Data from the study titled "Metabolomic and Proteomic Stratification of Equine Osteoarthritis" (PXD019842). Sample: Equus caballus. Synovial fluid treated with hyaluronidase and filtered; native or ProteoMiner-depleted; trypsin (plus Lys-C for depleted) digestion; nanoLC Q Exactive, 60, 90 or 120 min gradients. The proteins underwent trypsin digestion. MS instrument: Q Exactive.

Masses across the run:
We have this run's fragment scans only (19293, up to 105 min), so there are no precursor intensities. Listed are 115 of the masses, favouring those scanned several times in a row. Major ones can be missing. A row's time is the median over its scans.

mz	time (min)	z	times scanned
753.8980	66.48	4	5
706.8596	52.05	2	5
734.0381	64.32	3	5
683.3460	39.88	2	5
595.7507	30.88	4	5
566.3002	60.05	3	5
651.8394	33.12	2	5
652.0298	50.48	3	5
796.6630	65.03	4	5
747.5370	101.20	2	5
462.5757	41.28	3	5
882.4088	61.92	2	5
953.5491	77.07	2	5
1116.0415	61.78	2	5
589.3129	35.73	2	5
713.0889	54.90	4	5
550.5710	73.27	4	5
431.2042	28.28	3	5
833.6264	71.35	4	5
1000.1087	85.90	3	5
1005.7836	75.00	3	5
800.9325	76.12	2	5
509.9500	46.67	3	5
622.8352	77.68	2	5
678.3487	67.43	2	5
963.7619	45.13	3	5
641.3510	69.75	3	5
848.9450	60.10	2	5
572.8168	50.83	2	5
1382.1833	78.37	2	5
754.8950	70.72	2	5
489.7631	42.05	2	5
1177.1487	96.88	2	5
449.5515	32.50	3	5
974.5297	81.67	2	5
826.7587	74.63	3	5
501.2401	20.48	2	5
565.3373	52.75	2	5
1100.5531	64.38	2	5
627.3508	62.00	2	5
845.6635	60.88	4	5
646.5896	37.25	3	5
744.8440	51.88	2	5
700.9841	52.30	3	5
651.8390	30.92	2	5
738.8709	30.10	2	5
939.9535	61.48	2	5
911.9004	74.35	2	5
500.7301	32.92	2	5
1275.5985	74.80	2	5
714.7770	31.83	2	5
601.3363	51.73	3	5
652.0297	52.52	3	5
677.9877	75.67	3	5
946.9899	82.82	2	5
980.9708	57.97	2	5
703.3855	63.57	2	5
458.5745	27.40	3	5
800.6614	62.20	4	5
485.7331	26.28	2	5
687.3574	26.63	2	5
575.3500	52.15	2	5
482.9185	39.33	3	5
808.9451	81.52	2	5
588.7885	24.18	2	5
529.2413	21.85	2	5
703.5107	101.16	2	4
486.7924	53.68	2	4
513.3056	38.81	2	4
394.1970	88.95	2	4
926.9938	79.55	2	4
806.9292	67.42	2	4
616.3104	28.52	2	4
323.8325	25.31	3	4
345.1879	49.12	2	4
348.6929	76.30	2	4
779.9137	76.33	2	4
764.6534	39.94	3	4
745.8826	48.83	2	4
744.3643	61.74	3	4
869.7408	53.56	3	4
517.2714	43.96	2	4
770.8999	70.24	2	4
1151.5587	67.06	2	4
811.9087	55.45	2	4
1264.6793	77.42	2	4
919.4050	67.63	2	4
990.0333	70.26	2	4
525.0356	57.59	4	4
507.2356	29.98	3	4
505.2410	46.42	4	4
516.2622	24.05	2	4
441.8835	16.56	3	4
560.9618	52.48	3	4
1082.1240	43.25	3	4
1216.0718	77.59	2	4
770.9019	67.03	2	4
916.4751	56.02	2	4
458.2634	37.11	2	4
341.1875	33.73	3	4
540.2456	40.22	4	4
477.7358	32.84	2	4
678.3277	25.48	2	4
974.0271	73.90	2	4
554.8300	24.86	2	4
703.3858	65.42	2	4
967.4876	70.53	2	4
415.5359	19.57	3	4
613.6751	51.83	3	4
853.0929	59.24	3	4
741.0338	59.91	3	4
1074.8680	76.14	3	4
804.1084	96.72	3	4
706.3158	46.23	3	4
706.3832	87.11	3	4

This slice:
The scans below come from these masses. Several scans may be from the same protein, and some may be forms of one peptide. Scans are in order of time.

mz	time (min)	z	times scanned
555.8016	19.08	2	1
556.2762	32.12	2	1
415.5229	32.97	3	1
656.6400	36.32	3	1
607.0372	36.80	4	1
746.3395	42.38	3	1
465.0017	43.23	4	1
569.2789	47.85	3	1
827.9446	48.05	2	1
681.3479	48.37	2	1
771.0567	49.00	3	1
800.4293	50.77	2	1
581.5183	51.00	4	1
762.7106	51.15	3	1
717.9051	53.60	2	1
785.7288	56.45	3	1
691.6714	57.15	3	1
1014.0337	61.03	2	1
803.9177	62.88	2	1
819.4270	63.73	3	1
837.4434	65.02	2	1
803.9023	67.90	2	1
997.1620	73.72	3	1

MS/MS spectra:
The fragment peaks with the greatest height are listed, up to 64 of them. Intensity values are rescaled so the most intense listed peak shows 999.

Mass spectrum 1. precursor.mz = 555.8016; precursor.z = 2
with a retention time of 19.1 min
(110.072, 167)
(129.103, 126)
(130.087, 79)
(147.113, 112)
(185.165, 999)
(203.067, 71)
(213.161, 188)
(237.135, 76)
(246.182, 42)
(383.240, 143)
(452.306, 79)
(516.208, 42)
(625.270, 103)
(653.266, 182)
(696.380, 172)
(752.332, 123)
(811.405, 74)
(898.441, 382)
Marked peaks:
* 110.072 = imm H
* 129.103 = y(1)-H2O+
* 130.087 = y(1)-NH3+
* 147.113 = y(1)+
* 185.165 = a(2)+
* 203.067 = int SD
* 213.161 = b(2)+
* 237.135 = int HV
* 246.182 = y(2)+
* 383.240 = y(3)+
* 696.380 = y(6)+
* 811.405 = y(7)+
* 898.441 = y(8)+
Interpretation: LVSDANQHVK, almost certain

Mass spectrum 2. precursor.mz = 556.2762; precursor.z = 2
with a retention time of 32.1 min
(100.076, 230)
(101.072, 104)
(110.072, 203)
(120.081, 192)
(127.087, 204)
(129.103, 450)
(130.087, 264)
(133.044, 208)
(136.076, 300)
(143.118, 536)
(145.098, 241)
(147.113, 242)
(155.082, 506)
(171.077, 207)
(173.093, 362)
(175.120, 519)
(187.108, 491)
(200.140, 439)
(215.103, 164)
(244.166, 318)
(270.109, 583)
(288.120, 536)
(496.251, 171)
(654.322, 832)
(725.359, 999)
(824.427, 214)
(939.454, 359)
Marked peaks:
* 120.081 = imm F
* 145.098 = a(2)+
* 155.082 = b(2)-H2O+
* 173.093 = b(2)+
* 175.120 = y(1)+
* 187.108 = int DV-CO
* 215.103 = int DV
* 270.109 = b(3)-H2O+
* 288.120 = b(3)+
* 496.251 = y(4)+
* 654.322 = y(6)+
* 725.359 = y(7)+
* 824.427 = y(8)+
* 939.454 = y(9)+
Interpretation: ATDVASASSFR, almost certain

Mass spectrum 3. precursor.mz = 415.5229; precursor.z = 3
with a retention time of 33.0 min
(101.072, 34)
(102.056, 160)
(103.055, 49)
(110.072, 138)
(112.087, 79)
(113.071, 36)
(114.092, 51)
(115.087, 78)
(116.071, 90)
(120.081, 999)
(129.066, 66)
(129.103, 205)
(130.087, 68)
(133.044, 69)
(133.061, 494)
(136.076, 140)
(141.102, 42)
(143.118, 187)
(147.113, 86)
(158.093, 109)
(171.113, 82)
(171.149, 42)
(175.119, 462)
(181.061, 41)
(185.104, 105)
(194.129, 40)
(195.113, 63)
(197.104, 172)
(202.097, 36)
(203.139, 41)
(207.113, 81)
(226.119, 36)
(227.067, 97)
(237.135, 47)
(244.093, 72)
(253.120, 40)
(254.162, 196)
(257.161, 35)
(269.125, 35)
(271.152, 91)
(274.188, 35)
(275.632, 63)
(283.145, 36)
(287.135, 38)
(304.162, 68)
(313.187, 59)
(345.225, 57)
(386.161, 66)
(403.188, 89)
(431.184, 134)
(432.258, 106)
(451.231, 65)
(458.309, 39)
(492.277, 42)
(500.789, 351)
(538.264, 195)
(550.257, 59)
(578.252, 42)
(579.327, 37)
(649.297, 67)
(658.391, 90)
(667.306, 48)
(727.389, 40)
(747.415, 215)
Marked peaks:
* 102.056 = imm E
* 112.087 = imm R-NH3
* 120.081 = imm F
* 133.044 = imm C(cam)
* 158.093 = y(1)-NH3+
* 175.119 = y(1)+
* 226.119 = y(3)++
* 271.152 = b(2)+
* 287.135 = y(2)-NH3+
* 304.162 = y(2)+
* 403.188 = a(3)+
* 431.184 = b(3)+
* 451.231 = y(3)+
* 538.264 = y(4)+
* 550.257 = a(4)+
* 578.252 = b(4)+
* 649.297 = y(5)-H2O+
* 667.306 = y(5)+
Interpretation: (cam)-GRC(cam)FESFER, more likely than not

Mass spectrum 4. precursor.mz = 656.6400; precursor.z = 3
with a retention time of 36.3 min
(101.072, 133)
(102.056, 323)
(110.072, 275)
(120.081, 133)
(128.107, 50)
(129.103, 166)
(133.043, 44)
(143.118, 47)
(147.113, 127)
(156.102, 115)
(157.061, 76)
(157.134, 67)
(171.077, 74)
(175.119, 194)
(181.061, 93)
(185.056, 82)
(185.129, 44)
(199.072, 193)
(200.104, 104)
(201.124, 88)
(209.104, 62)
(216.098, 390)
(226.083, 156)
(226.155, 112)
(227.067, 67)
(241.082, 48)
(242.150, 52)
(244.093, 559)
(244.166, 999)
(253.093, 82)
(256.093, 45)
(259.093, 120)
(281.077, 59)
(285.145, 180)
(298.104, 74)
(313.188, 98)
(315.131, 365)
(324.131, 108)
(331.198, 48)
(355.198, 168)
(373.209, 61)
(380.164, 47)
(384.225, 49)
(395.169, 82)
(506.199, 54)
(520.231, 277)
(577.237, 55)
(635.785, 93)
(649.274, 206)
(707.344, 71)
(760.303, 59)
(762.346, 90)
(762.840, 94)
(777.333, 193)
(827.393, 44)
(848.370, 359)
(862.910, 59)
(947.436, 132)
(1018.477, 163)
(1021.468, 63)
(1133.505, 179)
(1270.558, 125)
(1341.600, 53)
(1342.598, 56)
Marked peaks:
* 101.072 = imm Q
* 102.056 = imm E
* 110.072 = imm H
* 133.043 = imm C(cam)
* 157.134 = int AI-CO
* 175.119 = y(1)+
* 185.129 = int AI
* 200.104 = int QA
* 209.104 = int AH
* 216.098 = a(2)+
* 226.083 = b(2)-H2O+
* 227.067 = b(2)-NH3+
* 242.150 = int IQ
* 244.093 = b(2)+
* 253.093 = int HD
* 298.104 = b(3)-NH3+
* 313.188 = int AIQ
* 315.131 = b(3)+
* 324.131 = int AHD
* 380.164 = y(6)-H2O++
* 384.225 = int AIQA
* 395.169 = int AAHD
* 520.231 = y(4)+
* 635.785 = y(11)++
* 649.274 = y(5)+
* 760.303 = y(6)-NH3+
* 777.333 = y(6)+
* 827.393 = y(15)++
* 848.370 = y(7)+
* 862.910 = y(16)++
* 947.436 = y(8)+
* 1018.477 = y(9)+
* 1021.468 = b(10)+
* 1133.505 = y(10)+
* 1270.558 = y(11)+
* 1341.600 = y(12)+
* 1342.598 = y(12)+ isotope
Interpretation: NEAIQAAHDAVAQEGQC(cam)R, almost certain

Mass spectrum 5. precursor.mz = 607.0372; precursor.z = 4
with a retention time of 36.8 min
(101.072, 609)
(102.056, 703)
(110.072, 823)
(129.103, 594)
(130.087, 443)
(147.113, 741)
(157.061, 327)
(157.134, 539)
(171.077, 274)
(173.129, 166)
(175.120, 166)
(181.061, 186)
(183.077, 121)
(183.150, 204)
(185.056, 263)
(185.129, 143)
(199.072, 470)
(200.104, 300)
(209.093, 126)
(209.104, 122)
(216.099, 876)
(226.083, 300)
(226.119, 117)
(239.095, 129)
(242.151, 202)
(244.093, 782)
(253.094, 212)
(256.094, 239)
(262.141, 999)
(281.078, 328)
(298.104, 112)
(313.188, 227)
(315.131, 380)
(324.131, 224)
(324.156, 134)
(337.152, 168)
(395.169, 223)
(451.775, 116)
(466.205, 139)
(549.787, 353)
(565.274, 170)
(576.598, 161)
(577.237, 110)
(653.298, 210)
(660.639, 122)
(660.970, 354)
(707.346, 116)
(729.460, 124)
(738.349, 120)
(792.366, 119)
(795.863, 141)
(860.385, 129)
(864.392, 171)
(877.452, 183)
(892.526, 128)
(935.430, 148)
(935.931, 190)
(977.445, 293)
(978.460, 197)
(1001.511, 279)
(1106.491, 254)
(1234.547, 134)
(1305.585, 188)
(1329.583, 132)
Compared with scan 4, the neutral mass is about 457.22 Da heavier. The peaks in common include that scan's b(2)+ and b(3)+. Shifted by that mass, divided by the ion's charge: scan 4's y(4)+ to 977.445 (y(8)+ here), y(5)+ to 1106.491 (y(9)+ here), y(6)+ to 1234.547 (y(10)+ here), y(7)+ to 1305.585 (y(11)+ here), y(11)++ to 864.392 (y(15)++ here).
Marked peaks:
* 101.072 = imm Q
* 102.056 = imm E
* 110.072 = imm H
* 129.103 = y(1)-H2O+
* 130.087 = y(1)-NH3+
* 147.113 = y(1)+
* 157.134 = int AI-CO
* 185.129 = int AI
* 200.104 = int QA
* 209.104 = int AH
* 216.099 = a(2)+
* 226.083 = b(2)-H2O+
* 242.151 = int IQ
* 244.093 = b(2)+
* 253.094 = int HD
* 262.141 = y(2)+
* 298.104 = b(3)-NH3+
* 313.188 = int AIQ
* 315.131 = b(3)+
* 324.131 = int AHD
* 395.169 = int AAHD
* 576.598 = y(15)+++
* 653.298 = y(11)++
* 738.349 = y(13)++
* 792.366 = y(6)+
* 795.863 = y(14)++
* 864.392 = y(15)++
* 935.430 = y(17)++
* 935.931 = y(17)++ isotope
* 977.445 = y(8)+
* 1106.491 = y(9)+
* 1234.547 = y(10)+
* 1305.585 = y(11)+
Interpretation: NEAIQAAHDAVAQEGQC(cam)RVDDK, almost certain

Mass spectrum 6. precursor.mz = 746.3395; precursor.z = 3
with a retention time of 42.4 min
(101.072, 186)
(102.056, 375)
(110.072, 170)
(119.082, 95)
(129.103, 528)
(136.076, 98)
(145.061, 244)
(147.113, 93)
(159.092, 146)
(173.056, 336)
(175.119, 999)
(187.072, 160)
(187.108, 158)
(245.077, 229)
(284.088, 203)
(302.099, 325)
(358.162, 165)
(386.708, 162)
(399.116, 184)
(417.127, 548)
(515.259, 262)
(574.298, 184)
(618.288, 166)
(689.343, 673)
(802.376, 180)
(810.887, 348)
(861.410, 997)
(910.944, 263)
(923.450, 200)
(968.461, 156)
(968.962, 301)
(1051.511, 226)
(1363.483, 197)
Marked peaks:
* 101.072 = imm Q
* 102.056 = imm E
* 145.061 = a(2)+
* 173.056 = b(2)+
* 175.119 = y(1)+
* 187.072 = int GE
* 245.077 = int ED
* 284.088 = b(3)-H2O+
* 302.099 = b(3)+
* 386.708 = y(7)++
* 399.116 = b(4)-H2O+
* 417.127 = b(4)+
* 515.259 = y(5)+
* 574.298 = y(10)++
* 689.343 = y(12)++
* 802.376 = y(14)-NH3++
* 810.887 = y(14)++
* 861.410 = y(15)++
* 910.944 = y(16)++
* 968.461 = y(17)++
* 968.962 = y(17)++ isotope
Interpretation: DGEDVTQDTEFVETRPAGDR, almost certain

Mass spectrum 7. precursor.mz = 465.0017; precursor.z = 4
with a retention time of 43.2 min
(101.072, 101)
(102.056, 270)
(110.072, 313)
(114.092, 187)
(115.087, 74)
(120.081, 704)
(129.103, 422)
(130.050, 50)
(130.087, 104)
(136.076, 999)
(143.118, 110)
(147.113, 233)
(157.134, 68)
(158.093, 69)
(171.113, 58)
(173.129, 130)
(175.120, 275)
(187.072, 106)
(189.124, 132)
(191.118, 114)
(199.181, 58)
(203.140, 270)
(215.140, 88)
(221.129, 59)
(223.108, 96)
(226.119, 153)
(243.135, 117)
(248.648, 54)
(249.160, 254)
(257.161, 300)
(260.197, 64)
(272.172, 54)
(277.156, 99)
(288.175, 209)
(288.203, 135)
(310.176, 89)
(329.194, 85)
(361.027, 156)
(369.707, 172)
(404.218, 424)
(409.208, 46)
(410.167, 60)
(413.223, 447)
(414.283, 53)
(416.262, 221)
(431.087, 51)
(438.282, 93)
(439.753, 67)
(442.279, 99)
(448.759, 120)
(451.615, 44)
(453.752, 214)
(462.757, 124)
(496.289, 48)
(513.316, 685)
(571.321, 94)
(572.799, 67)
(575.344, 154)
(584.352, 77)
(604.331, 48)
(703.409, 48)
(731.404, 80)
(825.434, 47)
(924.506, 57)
Marked peaks:
* 101.072 = imm Q
* 102.056 = imm E
* 110.072 = imm H
* 136.076 = imm Y
* 158.093 = y(1)-NH3+
* 175.120 = y(1)+
* 187.072 = int GE
* 226.119 = int PQ
* 248.648 = y(4)-NH3++
* 257.161 = y(4)++
* 288.175 = b(5)++
* 288.203 = y(2)+
* 369.707 = b(6)++
* 404.218 = b(7)-H2O++
* 413.223 = b(7)++
* 416.262 = y(3)+
* 438.282 = b(4)+
* 453.752 = b(8)-H2O++
* 462.757 = b(8)++
* 496.289 = y(4)-NH3+
* 513.316 = y(4)+
* 572.799 = b(10)++
* 575.344 = b(5)+
* 584.352 = y(5)+
* 825.434 = b(7)+
* 924.506 = b(8)+
Interpretation: RPAIHYSVYGEAPQIR, almost certain

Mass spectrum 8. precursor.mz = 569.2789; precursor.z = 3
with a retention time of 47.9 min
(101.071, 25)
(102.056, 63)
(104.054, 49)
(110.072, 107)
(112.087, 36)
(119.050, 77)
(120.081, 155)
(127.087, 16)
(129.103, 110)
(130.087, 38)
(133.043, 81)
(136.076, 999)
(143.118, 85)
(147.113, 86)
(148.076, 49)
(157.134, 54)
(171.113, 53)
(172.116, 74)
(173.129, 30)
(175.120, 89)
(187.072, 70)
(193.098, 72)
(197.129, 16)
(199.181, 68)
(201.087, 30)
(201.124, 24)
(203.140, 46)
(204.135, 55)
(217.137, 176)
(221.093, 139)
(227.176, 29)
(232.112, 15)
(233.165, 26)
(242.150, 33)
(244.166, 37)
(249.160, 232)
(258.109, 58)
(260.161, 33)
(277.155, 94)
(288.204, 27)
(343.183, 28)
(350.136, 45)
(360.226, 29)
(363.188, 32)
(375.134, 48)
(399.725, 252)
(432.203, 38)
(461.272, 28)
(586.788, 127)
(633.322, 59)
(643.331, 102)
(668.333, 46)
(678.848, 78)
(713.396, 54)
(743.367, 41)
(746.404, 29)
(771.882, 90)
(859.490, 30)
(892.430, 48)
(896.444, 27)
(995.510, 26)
Marked peaks:
* 102.056 = imm E
* 112.087 = imm R-NH3
* 133.043 = imm C(cam)
* 136.076 = imm Y
* 175.120 = y(1)+
* 187.072 = int GE
* 193.098 = a(2)+
* 201.087 = int EA
* 221.093 = b(2)+
* 258.109 = int GEA
* 343.183 = y(5)++
* 350.136 = b(3)+
* 375.134 = int C(cam)VD
* 399.725 = y(6)++
* 432.203 = y(3)+
* 586.788 = y(9)++
* 643.331 = y(10)++
* 668.333 = y(5)-NH3+
* 678.848 = y(11)++
* 743.367 = y(12)++
* 771.882 = y(13)++
* 896.444 = y(7)-NH3+
* 995.510 = y(8)-NH3+
Interpretation: YGEALC(cam)VDLPRPC(cam)R, almost certain

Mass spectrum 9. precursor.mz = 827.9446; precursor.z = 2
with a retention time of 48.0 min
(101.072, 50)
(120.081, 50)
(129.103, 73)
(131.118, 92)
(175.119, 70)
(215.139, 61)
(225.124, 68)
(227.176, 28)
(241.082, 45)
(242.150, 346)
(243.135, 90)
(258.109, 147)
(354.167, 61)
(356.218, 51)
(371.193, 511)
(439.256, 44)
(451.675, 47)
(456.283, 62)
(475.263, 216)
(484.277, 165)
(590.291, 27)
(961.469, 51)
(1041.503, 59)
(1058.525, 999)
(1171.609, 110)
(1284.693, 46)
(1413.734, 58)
Marked peaks:
* 101.072 = imm Q
* 175.119 = y(1)+
* 215.139 = int EL-CO
* 225.124 = b(2)-NH3+
* 227.176 = int LL
* 242.150 = b(2)+
* 243.135 = int EL
* 258.109 = int QE
* 354.167 = b(3)-NH3+
* 356.218 = int ELL
* 371.193 = b(3)+
* 456.283 = a(4)+
* 475.263 = y(4)+
* 484.277 = b(4)+
* 590.291 = y(5)+
* 961.469 = y(9)+
* 1041.503 = y(10)-NH3+
* 1058.525 = y(10)+
* 1171.609 = y(11)+
* 1284.693 = y(12)+
* 1413.734 = y(13)+
Interpretation: IQELLPGNSIDAQTR, almost certain

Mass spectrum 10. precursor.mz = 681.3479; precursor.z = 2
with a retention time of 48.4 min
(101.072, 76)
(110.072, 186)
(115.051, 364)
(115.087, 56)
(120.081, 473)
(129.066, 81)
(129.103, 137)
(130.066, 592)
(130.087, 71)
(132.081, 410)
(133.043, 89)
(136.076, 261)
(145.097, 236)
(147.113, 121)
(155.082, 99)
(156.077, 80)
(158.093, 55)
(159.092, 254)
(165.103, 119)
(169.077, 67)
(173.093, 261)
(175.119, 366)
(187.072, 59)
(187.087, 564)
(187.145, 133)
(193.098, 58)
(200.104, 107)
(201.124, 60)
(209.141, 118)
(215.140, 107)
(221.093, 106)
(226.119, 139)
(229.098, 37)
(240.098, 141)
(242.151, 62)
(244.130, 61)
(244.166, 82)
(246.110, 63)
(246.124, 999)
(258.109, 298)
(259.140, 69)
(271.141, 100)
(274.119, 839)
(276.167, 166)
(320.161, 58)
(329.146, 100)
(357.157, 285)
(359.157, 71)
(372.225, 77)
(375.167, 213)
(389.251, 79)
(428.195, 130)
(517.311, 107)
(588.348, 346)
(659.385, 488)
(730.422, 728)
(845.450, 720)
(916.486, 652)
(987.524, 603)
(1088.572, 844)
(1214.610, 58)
Marked peaks:
* 101.072 = imm Q
* 145.097 = int TA-CO
* 155.082 = int TA-H2O
* 158.093 = y(1)-NH3+
* 159.092 = imm W
* 173.093 = int TA
* 175.119 = y(1)+
* 187.072 = int AD
* 187.145 = int IT-CO
* 200.104 = int AQ
* 215.140 = int IT
* 226.119 = int TAA-H2O
* 242.151 = int QI
* 244.130 = int TAA
* 246.124 = a(2)+
* 258.109 = int AAD
* 259.140 = y(2)-NH3+
* 271.141 = int AAQ
* 274.119 = b(2)+
* 276.167 = y(2)+
* 329.146 = int AADA
* 357.157 = b(3)-H2O+
* 359.157 = int TAAD
* 372.225 = y(3)-NH3+
* 375.167 = b(3)+
* 389.251 = y(3)+
* 428.195 = b(4)-H2O+
* 517.311 = y(4)+
* 588.348 = y(5)+
* 659.385 = y(6)+
* 730.422 = y(7)+
* 845.450 = y(8)+
* 916.486 = y(9)+
* 987.524 = y(10)+
* 1088.572 = y(11)+
Interpretation: SWTAADAAAQITR, almost certain

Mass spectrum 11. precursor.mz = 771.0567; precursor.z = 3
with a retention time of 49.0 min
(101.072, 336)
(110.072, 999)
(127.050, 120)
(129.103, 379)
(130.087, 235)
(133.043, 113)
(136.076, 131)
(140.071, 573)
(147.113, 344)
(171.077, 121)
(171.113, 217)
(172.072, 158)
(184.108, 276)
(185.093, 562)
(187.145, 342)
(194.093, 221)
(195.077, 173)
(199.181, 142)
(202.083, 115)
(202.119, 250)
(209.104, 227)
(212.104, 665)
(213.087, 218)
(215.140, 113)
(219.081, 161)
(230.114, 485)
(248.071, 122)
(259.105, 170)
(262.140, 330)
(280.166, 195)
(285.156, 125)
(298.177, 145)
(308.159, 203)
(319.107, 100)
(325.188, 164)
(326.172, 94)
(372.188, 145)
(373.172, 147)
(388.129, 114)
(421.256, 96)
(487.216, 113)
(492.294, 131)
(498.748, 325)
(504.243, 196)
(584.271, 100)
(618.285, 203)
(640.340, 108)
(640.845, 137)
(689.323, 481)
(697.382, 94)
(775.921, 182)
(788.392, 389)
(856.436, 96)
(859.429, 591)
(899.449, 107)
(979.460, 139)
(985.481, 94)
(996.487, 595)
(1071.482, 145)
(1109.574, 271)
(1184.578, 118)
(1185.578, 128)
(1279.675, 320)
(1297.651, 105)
Marked peaks:
* 101.072 = a(1)+
* 110.072 = imm H
* 129.103 = y(1)-H2O+
* 130.087 = y(1)-NH3+
* 133.043 = imm C(cam)
* 147.113 = y(1)+
* 171.113 = int IG
* 172.072 = int GN
* 187.145 = int TI-CO
* 202.083 = int NS
* 202.119 = a(2)+
* 209.104 = int HA
* 212.104 = b(2)-H2O+
* 213.087 = b(2)-NH3+
* 215.140 = int TI
* 230.114 = b(2)+
* 248.071 = int SC(cam)
* 259.105 = int GNS
* 262.140 = y(2)+
* 285.156 = int IGN
* 319.107 = int C(cam)GT
* 325.188 = b(3)-H2O+
* 326.172 = b(3)-NH3+
* 372.188 = y(3)-H2O+
* 373.172 = y(3)-NH3+
* 421.256 = int GLIH
* 487.216 = y(4)-NH3+
* 498.748 = y(9)++
* 504.243 = y(4)+
* 584.271 = b(6)-NH3+
* 618.285 = y(5)+
* 640.340 = y(12)++
* 640.845 = y(12)++ isotope
* 689.323 = y(6)+
* 775.921 = y(15)++
* 788.392 = y(7)+
* 859.429 = y(8)+
* 899.449 = y(17)++
* 979.460 = y(9)-NH3+
* 996.487 = y(9)+
* 1071.482 = b(11)-H2O+
* 1109.574 = y(10)+
* 1184.578 = b(12)-H2O+
* 1185.578 = b(12)-H2O+ isotope
* 1279.675 = y(12)+
* 1297.651 = b(13)-H2O+
Interpretation: QTIGNSC(cam)GTIGLIHAVANNQDK, almost certain

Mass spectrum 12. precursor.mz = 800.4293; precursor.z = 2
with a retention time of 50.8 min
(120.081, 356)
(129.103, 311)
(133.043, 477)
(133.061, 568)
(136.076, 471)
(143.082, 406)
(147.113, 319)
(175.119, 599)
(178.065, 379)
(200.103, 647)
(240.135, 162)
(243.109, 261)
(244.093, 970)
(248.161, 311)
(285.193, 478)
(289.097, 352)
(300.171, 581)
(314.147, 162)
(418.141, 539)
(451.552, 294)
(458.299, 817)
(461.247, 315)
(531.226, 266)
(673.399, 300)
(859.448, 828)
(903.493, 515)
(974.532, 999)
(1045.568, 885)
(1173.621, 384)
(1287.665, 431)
Marked peaks:
* 143.082 = b(2)+
* 175.119 = y(1)+
* 200.103 = b(3)+
* 314.147 = int NQA
* 461.247 = y(4)+
* 673.399 = y(6)+
* 903.493 = y(8)+
* 974.532 = y(9)+
* 1045.568 = y(10)+
* 1173.621 = y(11)+
* 1287.665 = y(12)+
Interpretation: AAGLNQAATELVQASR, almost certain

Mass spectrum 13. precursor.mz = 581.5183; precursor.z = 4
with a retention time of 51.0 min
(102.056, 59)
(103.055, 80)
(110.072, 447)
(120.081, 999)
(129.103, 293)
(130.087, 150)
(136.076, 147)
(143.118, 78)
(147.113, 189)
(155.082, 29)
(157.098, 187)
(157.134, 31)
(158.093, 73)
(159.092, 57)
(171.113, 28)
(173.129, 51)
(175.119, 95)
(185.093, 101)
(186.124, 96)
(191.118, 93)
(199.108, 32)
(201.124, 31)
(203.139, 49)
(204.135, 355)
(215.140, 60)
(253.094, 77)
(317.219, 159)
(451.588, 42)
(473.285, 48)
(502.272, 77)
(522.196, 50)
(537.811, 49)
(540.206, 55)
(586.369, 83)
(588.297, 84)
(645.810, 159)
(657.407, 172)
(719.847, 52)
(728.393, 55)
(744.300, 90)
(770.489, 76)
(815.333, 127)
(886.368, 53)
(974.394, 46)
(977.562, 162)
Marked peaks:
* 102.056 = imm E
* 110.072 = imm H
* 120.081 = imm F
* 129.103 = y(1)-H2O+
* 130.087 = y(1)-NH3+
* 143.118 = int LG-CO
* 147.113 = y(1)+
* 171.113 = int LG
* 186.124 = y(2)-H2O+
* 204.135 = y(2)+
* 253.094 = int HD
* 317.219 = y(3)+
* 502.272 = y(9)++
* 522.196 = b(5)-H2O+
* 540.206 = b(5)+
* 588.297 = y(11)++
* 645.810 = y(12)++
* 744.300 = b(7)+
* 815.333 = b(8)+
* 886.368 = b(9)+
Interpretation: TGEHDFGAAFDGDGDRNMILGK, highly likely

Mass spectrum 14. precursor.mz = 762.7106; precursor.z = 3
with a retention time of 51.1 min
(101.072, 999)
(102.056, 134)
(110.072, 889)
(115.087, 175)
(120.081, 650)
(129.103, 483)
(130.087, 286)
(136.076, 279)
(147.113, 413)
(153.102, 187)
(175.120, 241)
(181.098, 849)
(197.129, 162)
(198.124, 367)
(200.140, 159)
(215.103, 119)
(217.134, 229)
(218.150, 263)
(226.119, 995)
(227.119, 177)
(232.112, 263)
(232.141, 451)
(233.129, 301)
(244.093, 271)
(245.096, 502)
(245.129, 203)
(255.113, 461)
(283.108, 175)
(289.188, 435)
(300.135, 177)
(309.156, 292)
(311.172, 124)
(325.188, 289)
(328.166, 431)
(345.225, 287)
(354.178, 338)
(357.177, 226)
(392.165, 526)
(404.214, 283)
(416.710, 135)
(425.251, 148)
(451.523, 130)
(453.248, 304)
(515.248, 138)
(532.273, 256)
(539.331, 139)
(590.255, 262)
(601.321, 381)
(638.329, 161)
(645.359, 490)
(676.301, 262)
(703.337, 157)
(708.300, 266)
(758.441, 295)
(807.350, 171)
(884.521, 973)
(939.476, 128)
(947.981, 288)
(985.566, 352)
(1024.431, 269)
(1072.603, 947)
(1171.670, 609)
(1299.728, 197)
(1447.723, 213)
Marked peaks:
* 101.072 = imm Q
* 102.056 = imm E
* 110.072 = imm H
* 120.081 = imm F
* 129.103 = y(1)-H2O+
* 130.087 = y(1)-NH3+
* 147.113 = y(1)+
* 181.098 = b(2)-CH4SO+
* 200.140 = y(2)-H2O+
* 218.150 = y(2)+
* 245.096 = b(2)+
* 289.188 = y(3)+
* 311.172 = int PVN
* 328.166 = b(3)-CH4SO+
* 357.177 = int LQD
* 392.165 = b(3)+
* 404.214 = y(4)+
* 515.248 = y(5)-NH3+
* 532.273 = y(5)+
* 638.329 = b(6)-CH4SO+
* 645.359 = y(6)+
* 708.300 = b(13)++
* 758.441 = y(7)+
* 939.476 = y(18)-NH3++
* 947.981 = y(18)++
* 1447.723 = y(14)+
Interpretation: M(ox)PFPVNHGTSSEDLLLQDAAK, almost certain

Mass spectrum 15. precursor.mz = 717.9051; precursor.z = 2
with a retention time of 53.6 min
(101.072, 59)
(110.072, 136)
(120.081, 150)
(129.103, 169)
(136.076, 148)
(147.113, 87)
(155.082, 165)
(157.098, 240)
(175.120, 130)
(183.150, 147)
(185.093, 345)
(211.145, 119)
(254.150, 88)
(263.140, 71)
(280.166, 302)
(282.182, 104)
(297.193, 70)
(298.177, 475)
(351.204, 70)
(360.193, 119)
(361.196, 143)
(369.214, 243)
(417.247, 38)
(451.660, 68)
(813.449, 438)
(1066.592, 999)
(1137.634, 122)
Marked peaks:
* 155.082 = int PG
* 157.098 = a(2)+
* 175.120 = y(1)+
* 183.150 = int PL-CO
* 185.093 = b(2)+
* 211.145 = int PL
* 254.150 = int PGV
* 280.166 = b(3)-H2O+
* 282.182 = int PLA
* 298.177 = b(3)+
* 351.204 = b(4)-H2O+
* 369.214 = b(4)+
* 417.247 = y(3)+
* 813.449 = y(7)+
* 1066.592 = y(10)+
* 1137.634 = y(11)+
Interpretation: SPLAPGVPAVELER, highly likely

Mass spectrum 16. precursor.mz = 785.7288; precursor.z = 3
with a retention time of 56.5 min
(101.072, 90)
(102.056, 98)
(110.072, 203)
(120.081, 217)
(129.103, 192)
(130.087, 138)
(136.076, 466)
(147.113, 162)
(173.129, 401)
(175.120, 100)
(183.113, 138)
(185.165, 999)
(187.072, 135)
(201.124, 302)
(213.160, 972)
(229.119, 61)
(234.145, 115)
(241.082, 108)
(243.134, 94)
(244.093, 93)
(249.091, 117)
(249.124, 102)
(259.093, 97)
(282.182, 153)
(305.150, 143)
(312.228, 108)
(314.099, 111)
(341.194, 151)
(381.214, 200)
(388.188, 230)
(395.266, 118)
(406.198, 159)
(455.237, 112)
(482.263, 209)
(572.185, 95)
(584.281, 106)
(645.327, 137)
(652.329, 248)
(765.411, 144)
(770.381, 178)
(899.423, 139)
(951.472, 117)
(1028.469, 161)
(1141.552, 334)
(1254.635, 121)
Marked peaks:
* 102.056 = imm E
* 110.072 = imm H
* 129.103 = y(1)-H2O+
* 130.087 = y(1)-NH3+
* 147.113 = y(1)+
* 173.129 = int VT-CO
* 183.113 = int VT-H2O
* 185.165 = a(2)+
* 201.124 = int VT
* 213.160 = b(2)+
* 229.119 = int VE
* 241.082 = int EE-H2O
* 243.134 = int LE
* 244.093 = int EN
* 259.093 = int EE
* 312.228 = b(3)+
* 341.194 = y(3)+
* 395.266 = b(4)-H2O+
* 455.237 = y(4)+
* 584.281 = y(5)+
* 770.381 = y(7)+
* 899.423 = y(8)+
* 1028.469 = y(9)+
* 1141.552 = y(10)+
* 1254.635 = y(11)+
Interpretation: VLVTVEEDDTILEESVENHGK, almost certain

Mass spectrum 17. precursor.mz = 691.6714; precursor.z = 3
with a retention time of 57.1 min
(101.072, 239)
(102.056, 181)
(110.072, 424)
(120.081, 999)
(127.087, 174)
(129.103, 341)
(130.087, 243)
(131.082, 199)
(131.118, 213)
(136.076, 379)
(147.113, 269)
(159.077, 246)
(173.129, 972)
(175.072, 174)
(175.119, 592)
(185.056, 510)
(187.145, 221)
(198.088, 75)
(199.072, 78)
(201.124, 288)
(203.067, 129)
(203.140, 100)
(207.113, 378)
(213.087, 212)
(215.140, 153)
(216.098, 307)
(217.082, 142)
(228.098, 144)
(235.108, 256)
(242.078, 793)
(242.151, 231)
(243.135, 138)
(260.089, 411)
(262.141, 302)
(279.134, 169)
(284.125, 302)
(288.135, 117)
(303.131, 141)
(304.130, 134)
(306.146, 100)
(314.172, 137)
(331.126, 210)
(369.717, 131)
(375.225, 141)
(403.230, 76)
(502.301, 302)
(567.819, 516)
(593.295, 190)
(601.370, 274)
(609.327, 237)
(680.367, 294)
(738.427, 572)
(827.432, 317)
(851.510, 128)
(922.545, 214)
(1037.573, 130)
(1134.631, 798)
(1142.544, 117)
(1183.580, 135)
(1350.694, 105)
Marked peaks:
* 102.056 = imm E
* 110.072 = imm H
* 120.081 = imm F
* 131.082 = int AS-CO
* 159.077 = int AS
* 175.072 = a(2)+
* 175.119 = y(1)+
* 185.056 = b(2)-H2O+
* 198.088 = int SGA-H2O
* 199.072 = int SE-H2O
* 203.067 = b(2)+
* 207.113 = int SF-CO
* 213.087 = int PD
* 216.098 = int SGA
* 217.082 = int SE
* 235.108 = int SF
* 242.078 = b(3)-H2O+
* 260.089 = b(3)+
* 284.125 = int PDA
* 288.135 = int ASF-H2O
* 303.131 = a(4)+
* 306.146 = int ASF
* 331.126 = b(4)+
* 369.717 = y(6)++
* 403.230 = y(3)+
* 502.301 = y(4)+
* 567.819 = y(10)++
* 601.370 = y(5)+
* 738.427 = y(6)+
* 851.510 = y(7)+
* 922.545 = y(8)+
* 1037.573 = y(9)+
* 1134.631 = y(10)+
* 1350.694 = y(12)+
Interpretation: DSGASFSASEPDAIHVVLDR, almost certain

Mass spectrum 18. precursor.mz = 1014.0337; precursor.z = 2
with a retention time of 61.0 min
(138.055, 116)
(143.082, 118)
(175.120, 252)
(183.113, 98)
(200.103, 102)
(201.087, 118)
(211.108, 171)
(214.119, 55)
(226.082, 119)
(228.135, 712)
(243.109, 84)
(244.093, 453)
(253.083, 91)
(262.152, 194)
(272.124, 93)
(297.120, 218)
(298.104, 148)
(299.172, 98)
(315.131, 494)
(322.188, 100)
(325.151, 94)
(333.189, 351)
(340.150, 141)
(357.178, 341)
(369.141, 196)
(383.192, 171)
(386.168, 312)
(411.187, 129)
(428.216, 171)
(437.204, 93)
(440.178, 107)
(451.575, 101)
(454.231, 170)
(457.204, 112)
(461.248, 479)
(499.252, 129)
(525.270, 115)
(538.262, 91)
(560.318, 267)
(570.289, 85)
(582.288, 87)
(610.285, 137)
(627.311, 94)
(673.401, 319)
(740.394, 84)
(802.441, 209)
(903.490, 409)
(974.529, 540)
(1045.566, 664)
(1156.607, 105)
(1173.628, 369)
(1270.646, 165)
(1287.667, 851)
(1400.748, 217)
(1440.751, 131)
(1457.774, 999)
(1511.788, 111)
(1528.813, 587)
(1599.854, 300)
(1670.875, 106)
Relative to scan 12, the neutral mass is about 427.21 Da heavier. Recurring here: scan 12's y(1)+, y(4)+, y(6)+, y(8)+, y(9)+, y(10)+, y(11)+ and y(12)+. Shifted by that mass: scan 12's b(2)+ to 570.289 (b(6)+ here), b(3)+ to 627.311 (b(7)+ here).
Marked peaks:
* 143.082 = int AA
* 175.120 = y(1)+
* 200.103 = int QA
* 201.087 = int EA
* 211.108 = b(2)-NH3+
* 214.119 = int AAA
* 226.082 = int NE-H2O
* 228.135 = b(2)+
* 243.109 = int NQ
* 244.093 = int NE
* 262.152 = y(2)+
* 272.124 = int EAA
* 297.120 = int NEA-H2O
* 299.172 = int VQA
* 315.131 = int NEA
* 333.189 = y(3)+
* 340.150 = b(3)-NH3+
* 357.178 = b(3)+
* 386.168 = int NEAA
* 411.187 = b(4)-NH3+
* 428.216 = b(4)+
* 461.248 = y(4)+
* 499.252 = b(5)+
* 560.318 = y(5)+
* 570.289 = b(6)+
* 610.285 = b(7)-NH3+
* 627.311 = b(7)+
* 673.401 = y(6)+
* 740.394 = b(8)+
* 802.441 = y(7)+
* 903.490 = y(8)+
* 974.529 = y(9)+
* 1045.566 = y(10)+
* 1156.607 = y(11)-NH3+
* 1173.628 = y(11)+
* 1270.646 = y(12)-NH3+
* 1287.667 = y(12)+
* 1400.748 = y(13)+
* 1440.751 = y(14)-NH3+
* 1457.774 = y(14)+
* 1511.788 = y(15)-NH3+
* 1528.813 = y(15)+
* 1599.854 = y(16)+
* 1670.875 = y(17)+
Interpretation: LNEAAAGLNQAATELVQASR, almost certain

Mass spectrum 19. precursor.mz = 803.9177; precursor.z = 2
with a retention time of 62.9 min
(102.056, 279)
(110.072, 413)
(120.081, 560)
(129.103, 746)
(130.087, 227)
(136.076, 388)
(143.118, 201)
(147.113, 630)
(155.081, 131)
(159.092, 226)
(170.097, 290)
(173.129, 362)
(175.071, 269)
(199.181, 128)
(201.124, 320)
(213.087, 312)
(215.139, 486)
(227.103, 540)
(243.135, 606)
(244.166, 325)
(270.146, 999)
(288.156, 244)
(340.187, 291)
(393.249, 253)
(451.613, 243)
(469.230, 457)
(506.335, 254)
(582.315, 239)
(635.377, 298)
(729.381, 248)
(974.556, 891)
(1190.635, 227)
Marked peaks:
* 102.056 = imm E
* 120.081 = imm F
* 129.103 = y(1)-H2O+
* 130.087 = y(1)-NH3+
* 147.113 = y(1)+
* 173.129 = int SI-CO
* 175.071 = b(2)+
* 201.124 = int SI
* 213.087 = int DP
* 215.139 = int IE-CO
* 227.103 = int PE
* 243.135 = int IE
* 270.146 = b(3)-H2O+
* 288.156 = b(3)+
* 340.187 = int PEI
* 393.249 = y(3)+
* 469.230 = int PEIE
* 506.335 = y(4)+
* 582.315 = int PEIEL
* 635.377 = y(5)+
* 729.381 = int PEIELF
* 974.556 = y(8)+
* 1190.635 = y(10)+
Interpretation: SSIETDPEIELFVK, almost certain

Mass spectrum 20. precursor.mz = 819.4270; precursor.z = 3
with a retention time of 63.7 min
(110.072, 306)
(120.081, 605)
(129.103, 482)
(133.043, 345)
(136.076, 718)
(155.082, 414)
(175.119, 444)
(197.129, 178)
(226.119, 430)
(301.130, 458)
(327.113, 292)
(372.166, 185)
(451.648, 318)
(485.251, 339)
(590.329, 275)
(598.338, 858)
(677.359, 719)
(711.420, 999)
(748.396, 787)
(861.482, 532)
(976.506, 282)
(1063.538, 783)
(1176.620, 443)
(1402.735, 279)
Marked peaks:
* 110.072 = imm H
* 133.043 = imm C(cam)
* 136.076 = imm Y
* 155.082 = int PG
* 175.119 = y(1)+
* 226.119 = int PGA
* 301.130 = b(2)+
* 372.166 = b(3)+
* 485.251 = b(4)+
* 590.329 = y(6)+
* 598.338 = b(5)+
* 677.359 = y(7)+
* 711.420 = b(6)+
* 748.396 = y(8)+
* 861.482 = y(9)+
* 976.506 = y(10)+
* 1063.538 = y(11)+
* 1176.620 = y(12)+
Interpretation: YHALLIPSC(cam)PGALSDLASSGSLAR, almost certain

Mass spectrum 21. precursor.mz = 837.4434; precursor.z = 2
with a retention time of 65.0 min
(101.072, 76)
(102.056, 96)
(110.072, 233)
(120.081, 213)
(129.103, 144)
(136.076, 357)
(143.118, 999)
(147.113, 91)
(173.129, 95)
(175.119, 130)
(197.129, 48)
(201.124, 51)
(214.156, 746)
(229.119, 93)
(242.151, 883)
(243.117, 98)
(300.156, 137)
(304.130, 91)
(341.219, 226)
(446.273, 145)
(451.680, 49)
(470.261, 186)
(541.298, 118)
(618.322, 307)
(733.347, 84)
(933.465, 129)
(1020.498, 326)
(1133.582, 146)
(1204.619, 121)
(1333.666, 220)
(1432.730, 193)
Marked peaks:
* 102.056 = imm E
* 143.118 = a(1)+
* 173.129 = int LS-CO
* 175.119 = y(1)+
* 201.124 = int LS
* 214.156 = a(2)+
* 229.119 = int VE
* 242.151 = b(2)+
* 300.156 = int AVE
* 341.219 = b(3)+
* 446.273 = y(4)+
* 470.261 = b(4)+
* 541.298 = b(5)+
* 618.322 = y(6)+
* 733.347 = y(7)+
* 933.465 = y(9)+
* 1020.498 = y(10)+
* 1133.582 = y(11)+
* 1204.619 = y(12)+
* 1333.666 = y(13)+
* 1432.730 = y(14)+
Interpretation: (cam)-LAVEALSSLDGDLTGR, more likely than not

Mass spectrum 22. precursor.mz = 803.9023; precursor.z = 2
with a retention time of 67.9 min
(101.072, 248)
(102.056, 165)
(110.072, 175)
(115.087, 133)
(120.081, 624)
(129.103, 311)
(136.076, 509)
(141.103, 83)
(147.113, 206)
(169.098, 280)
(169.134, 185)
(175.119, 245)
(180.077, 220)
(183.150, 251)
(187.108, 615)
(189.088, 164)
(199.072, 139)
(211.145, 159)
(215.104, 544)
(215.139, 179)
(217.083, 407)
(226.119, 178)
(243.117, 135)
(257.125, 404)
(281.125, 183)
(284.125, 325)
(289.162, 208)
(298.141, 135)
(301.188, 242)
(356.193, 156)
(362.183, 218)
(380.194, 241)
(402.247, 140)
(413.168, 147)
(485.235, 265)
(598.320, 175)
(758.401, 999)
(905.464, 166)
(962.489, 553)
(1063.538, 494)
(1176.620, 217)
Marked peaks:
* 101.072 = imm Q
* 102.056 = imm E
* 120.081 = imm F
* 175.119 = y(1)+
* 187.108 = a(2)+
* 189.088 = int SE-CO
* 199.072 = int SE-H2O
* 215.104 = b(2)+
* 215.139 = int LT
* 217.083 = int SE
* 226.119 = int PQ
* 284.125 = b(3)-H2O+
* 289.162 = y(3)+
* 402.247 = y(4)+
* 413.168 = b(4)-H2O+
* 758.401 = y(7)+
* 905.464 = y(8)+
* 962.489 = y(9)+
* 1063.538 = y(10)+
* 1176.620 = y(11)+
Interpretation: DVSELTGFPQMLGGR, almost certain

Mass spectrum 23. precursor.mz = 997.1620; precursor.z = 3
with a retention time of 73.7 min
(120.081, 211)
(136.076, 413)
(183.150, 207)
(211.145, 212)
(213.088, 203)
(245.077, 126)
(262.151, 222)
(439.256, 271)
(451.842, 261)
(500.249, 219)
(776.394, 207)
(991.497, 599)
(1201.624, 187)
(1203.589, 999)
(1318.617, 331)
Marked peaks:
* 136.076 = imm Y
* 183.150 = int PL-CO
* 211.145 = int PL
* 213.088 = int DP
* 245.077 = int DE
* 262.151 = y(2)+
* 439.256 = int PLLD
* 500.249 = b(4)+
* 776.394 = b(6)+
* 991.497 = b(8)+
* 1201.624 = b(10)+
* 1203.589 = y(11)+
* 1318.617 = y(12)+
Interpretation: RLDDYLNTPLLDEIDPDSAEELTVSR, highly likely

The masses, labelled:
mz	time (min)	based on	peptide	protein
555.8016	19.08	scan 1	LVSDANQHVK	PPP2R1A
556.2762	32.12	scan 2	ATDVASASSFR	RNPEP
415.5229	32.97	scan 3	(cam)-GRC(cam)FESFER (uncertain)	SMB domain-containing protein (F6VTD3), if the peptide is right
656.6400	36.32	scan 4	NEAIQAAHDAVAQEGQC(cam)R	UCHL1
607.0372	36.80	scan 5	NEAIQAAHDAVAQEGQC(cam)RVDDK	UCHL1
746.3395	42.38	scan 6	DGEDVTQDTEFVETRPAGDR	a variant or close relative of Ig-like domain-containing protein (A0A3Q2HJE2)
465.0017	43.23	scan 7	RPAIHYSVYGEAPQIR	SMB domain-containing protein (F6VTD3)
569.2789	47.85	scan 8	YGEALC(cam)VDLPRPC(cam)R	RNPEP
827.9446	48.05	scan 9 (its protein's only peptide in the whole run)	IQELLPGNSIDAQTR	SERPINB9 (rests on one peptide)
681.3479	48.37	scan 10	SWTAADAAAQITR	a variant or close relative of Ig-like domain-containing protein (A0A3Q2HJE2)
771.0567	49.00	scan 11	QTIGNSC(cam)GTIGLIHAVANNQDK	UCHL1
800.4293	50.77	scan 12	AAGLNQAATELVQASR	TLN1
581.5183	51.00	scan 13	TGEHDFGAAFDGDGDRNMILGK	PGM1
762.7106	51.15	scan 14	M(ox)PFPVNHGTSSEDLLLQDAAK	a variant or close relative of UCHL1
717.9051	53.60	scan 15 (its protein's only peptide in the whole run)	SPLAPGVPAVELER	RNF114 (rests on one peptide)
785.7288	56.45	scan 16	VLVTVEEDDTILEESVENHGK	NANS
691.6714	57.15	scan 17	DSGASFSASEPDAIHVVLDR	GATD1
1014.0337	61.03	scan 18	LNEAAAGLNQAATELVQASR	TLN1
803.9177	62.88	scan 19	SSIETDPEIELFVK	CLIC2
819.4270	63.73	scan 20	YHALLIPSC(cam)PGALSDLASSGSLAR	GATD1
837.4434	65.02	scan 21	(cam)-LAVEALSSLDGDLTGR (uncertain)	CKB, if the peptide is right
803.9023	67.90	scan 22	DVSELTGFPQMLGGR	ATIC
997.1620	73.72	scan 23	RLDDYLNTPLLDEIDPDSAEELTVSR	CLIC2

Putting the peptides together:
- Scans 2 and 8: 2 peptides of Aminopeptidase B (RNPEP, F6Y2D5). These scans cover residues 68-78 and 165-178 of its 697 residues.
- Scans 4, 5, 11 and 14: 4 peptides of Ubiquitin carboxyl-terminal hydrolase isozyme L1 (UCHL1, Q9GM50) or of its close relatives.
- Scans 6 and 10: 2 peptides of Ig-like domain-containing protein (A0A3Q2HJE2) or of its close relatives.
- Scans 12 and 18: 2 peptides of Talin 1 (TLN1, A0A9L0T6A2). These scans cover residues 1242-1261 of its 2644 residues.
- Scans 17 and 20: 2 peptides of Glutamine amidotransferase-like class 1 domain-containing protein 1 (GATD1, F7AIS8). These scans cover residues 86-109 and 175-194 of its 224 residues.
- Scans 19 and 23: 2 peptides of Chloride intracellular channel protein 2 (CLIC2, F6UF33). These scans cover residues 6-19 and 145-170 of its 247 residues.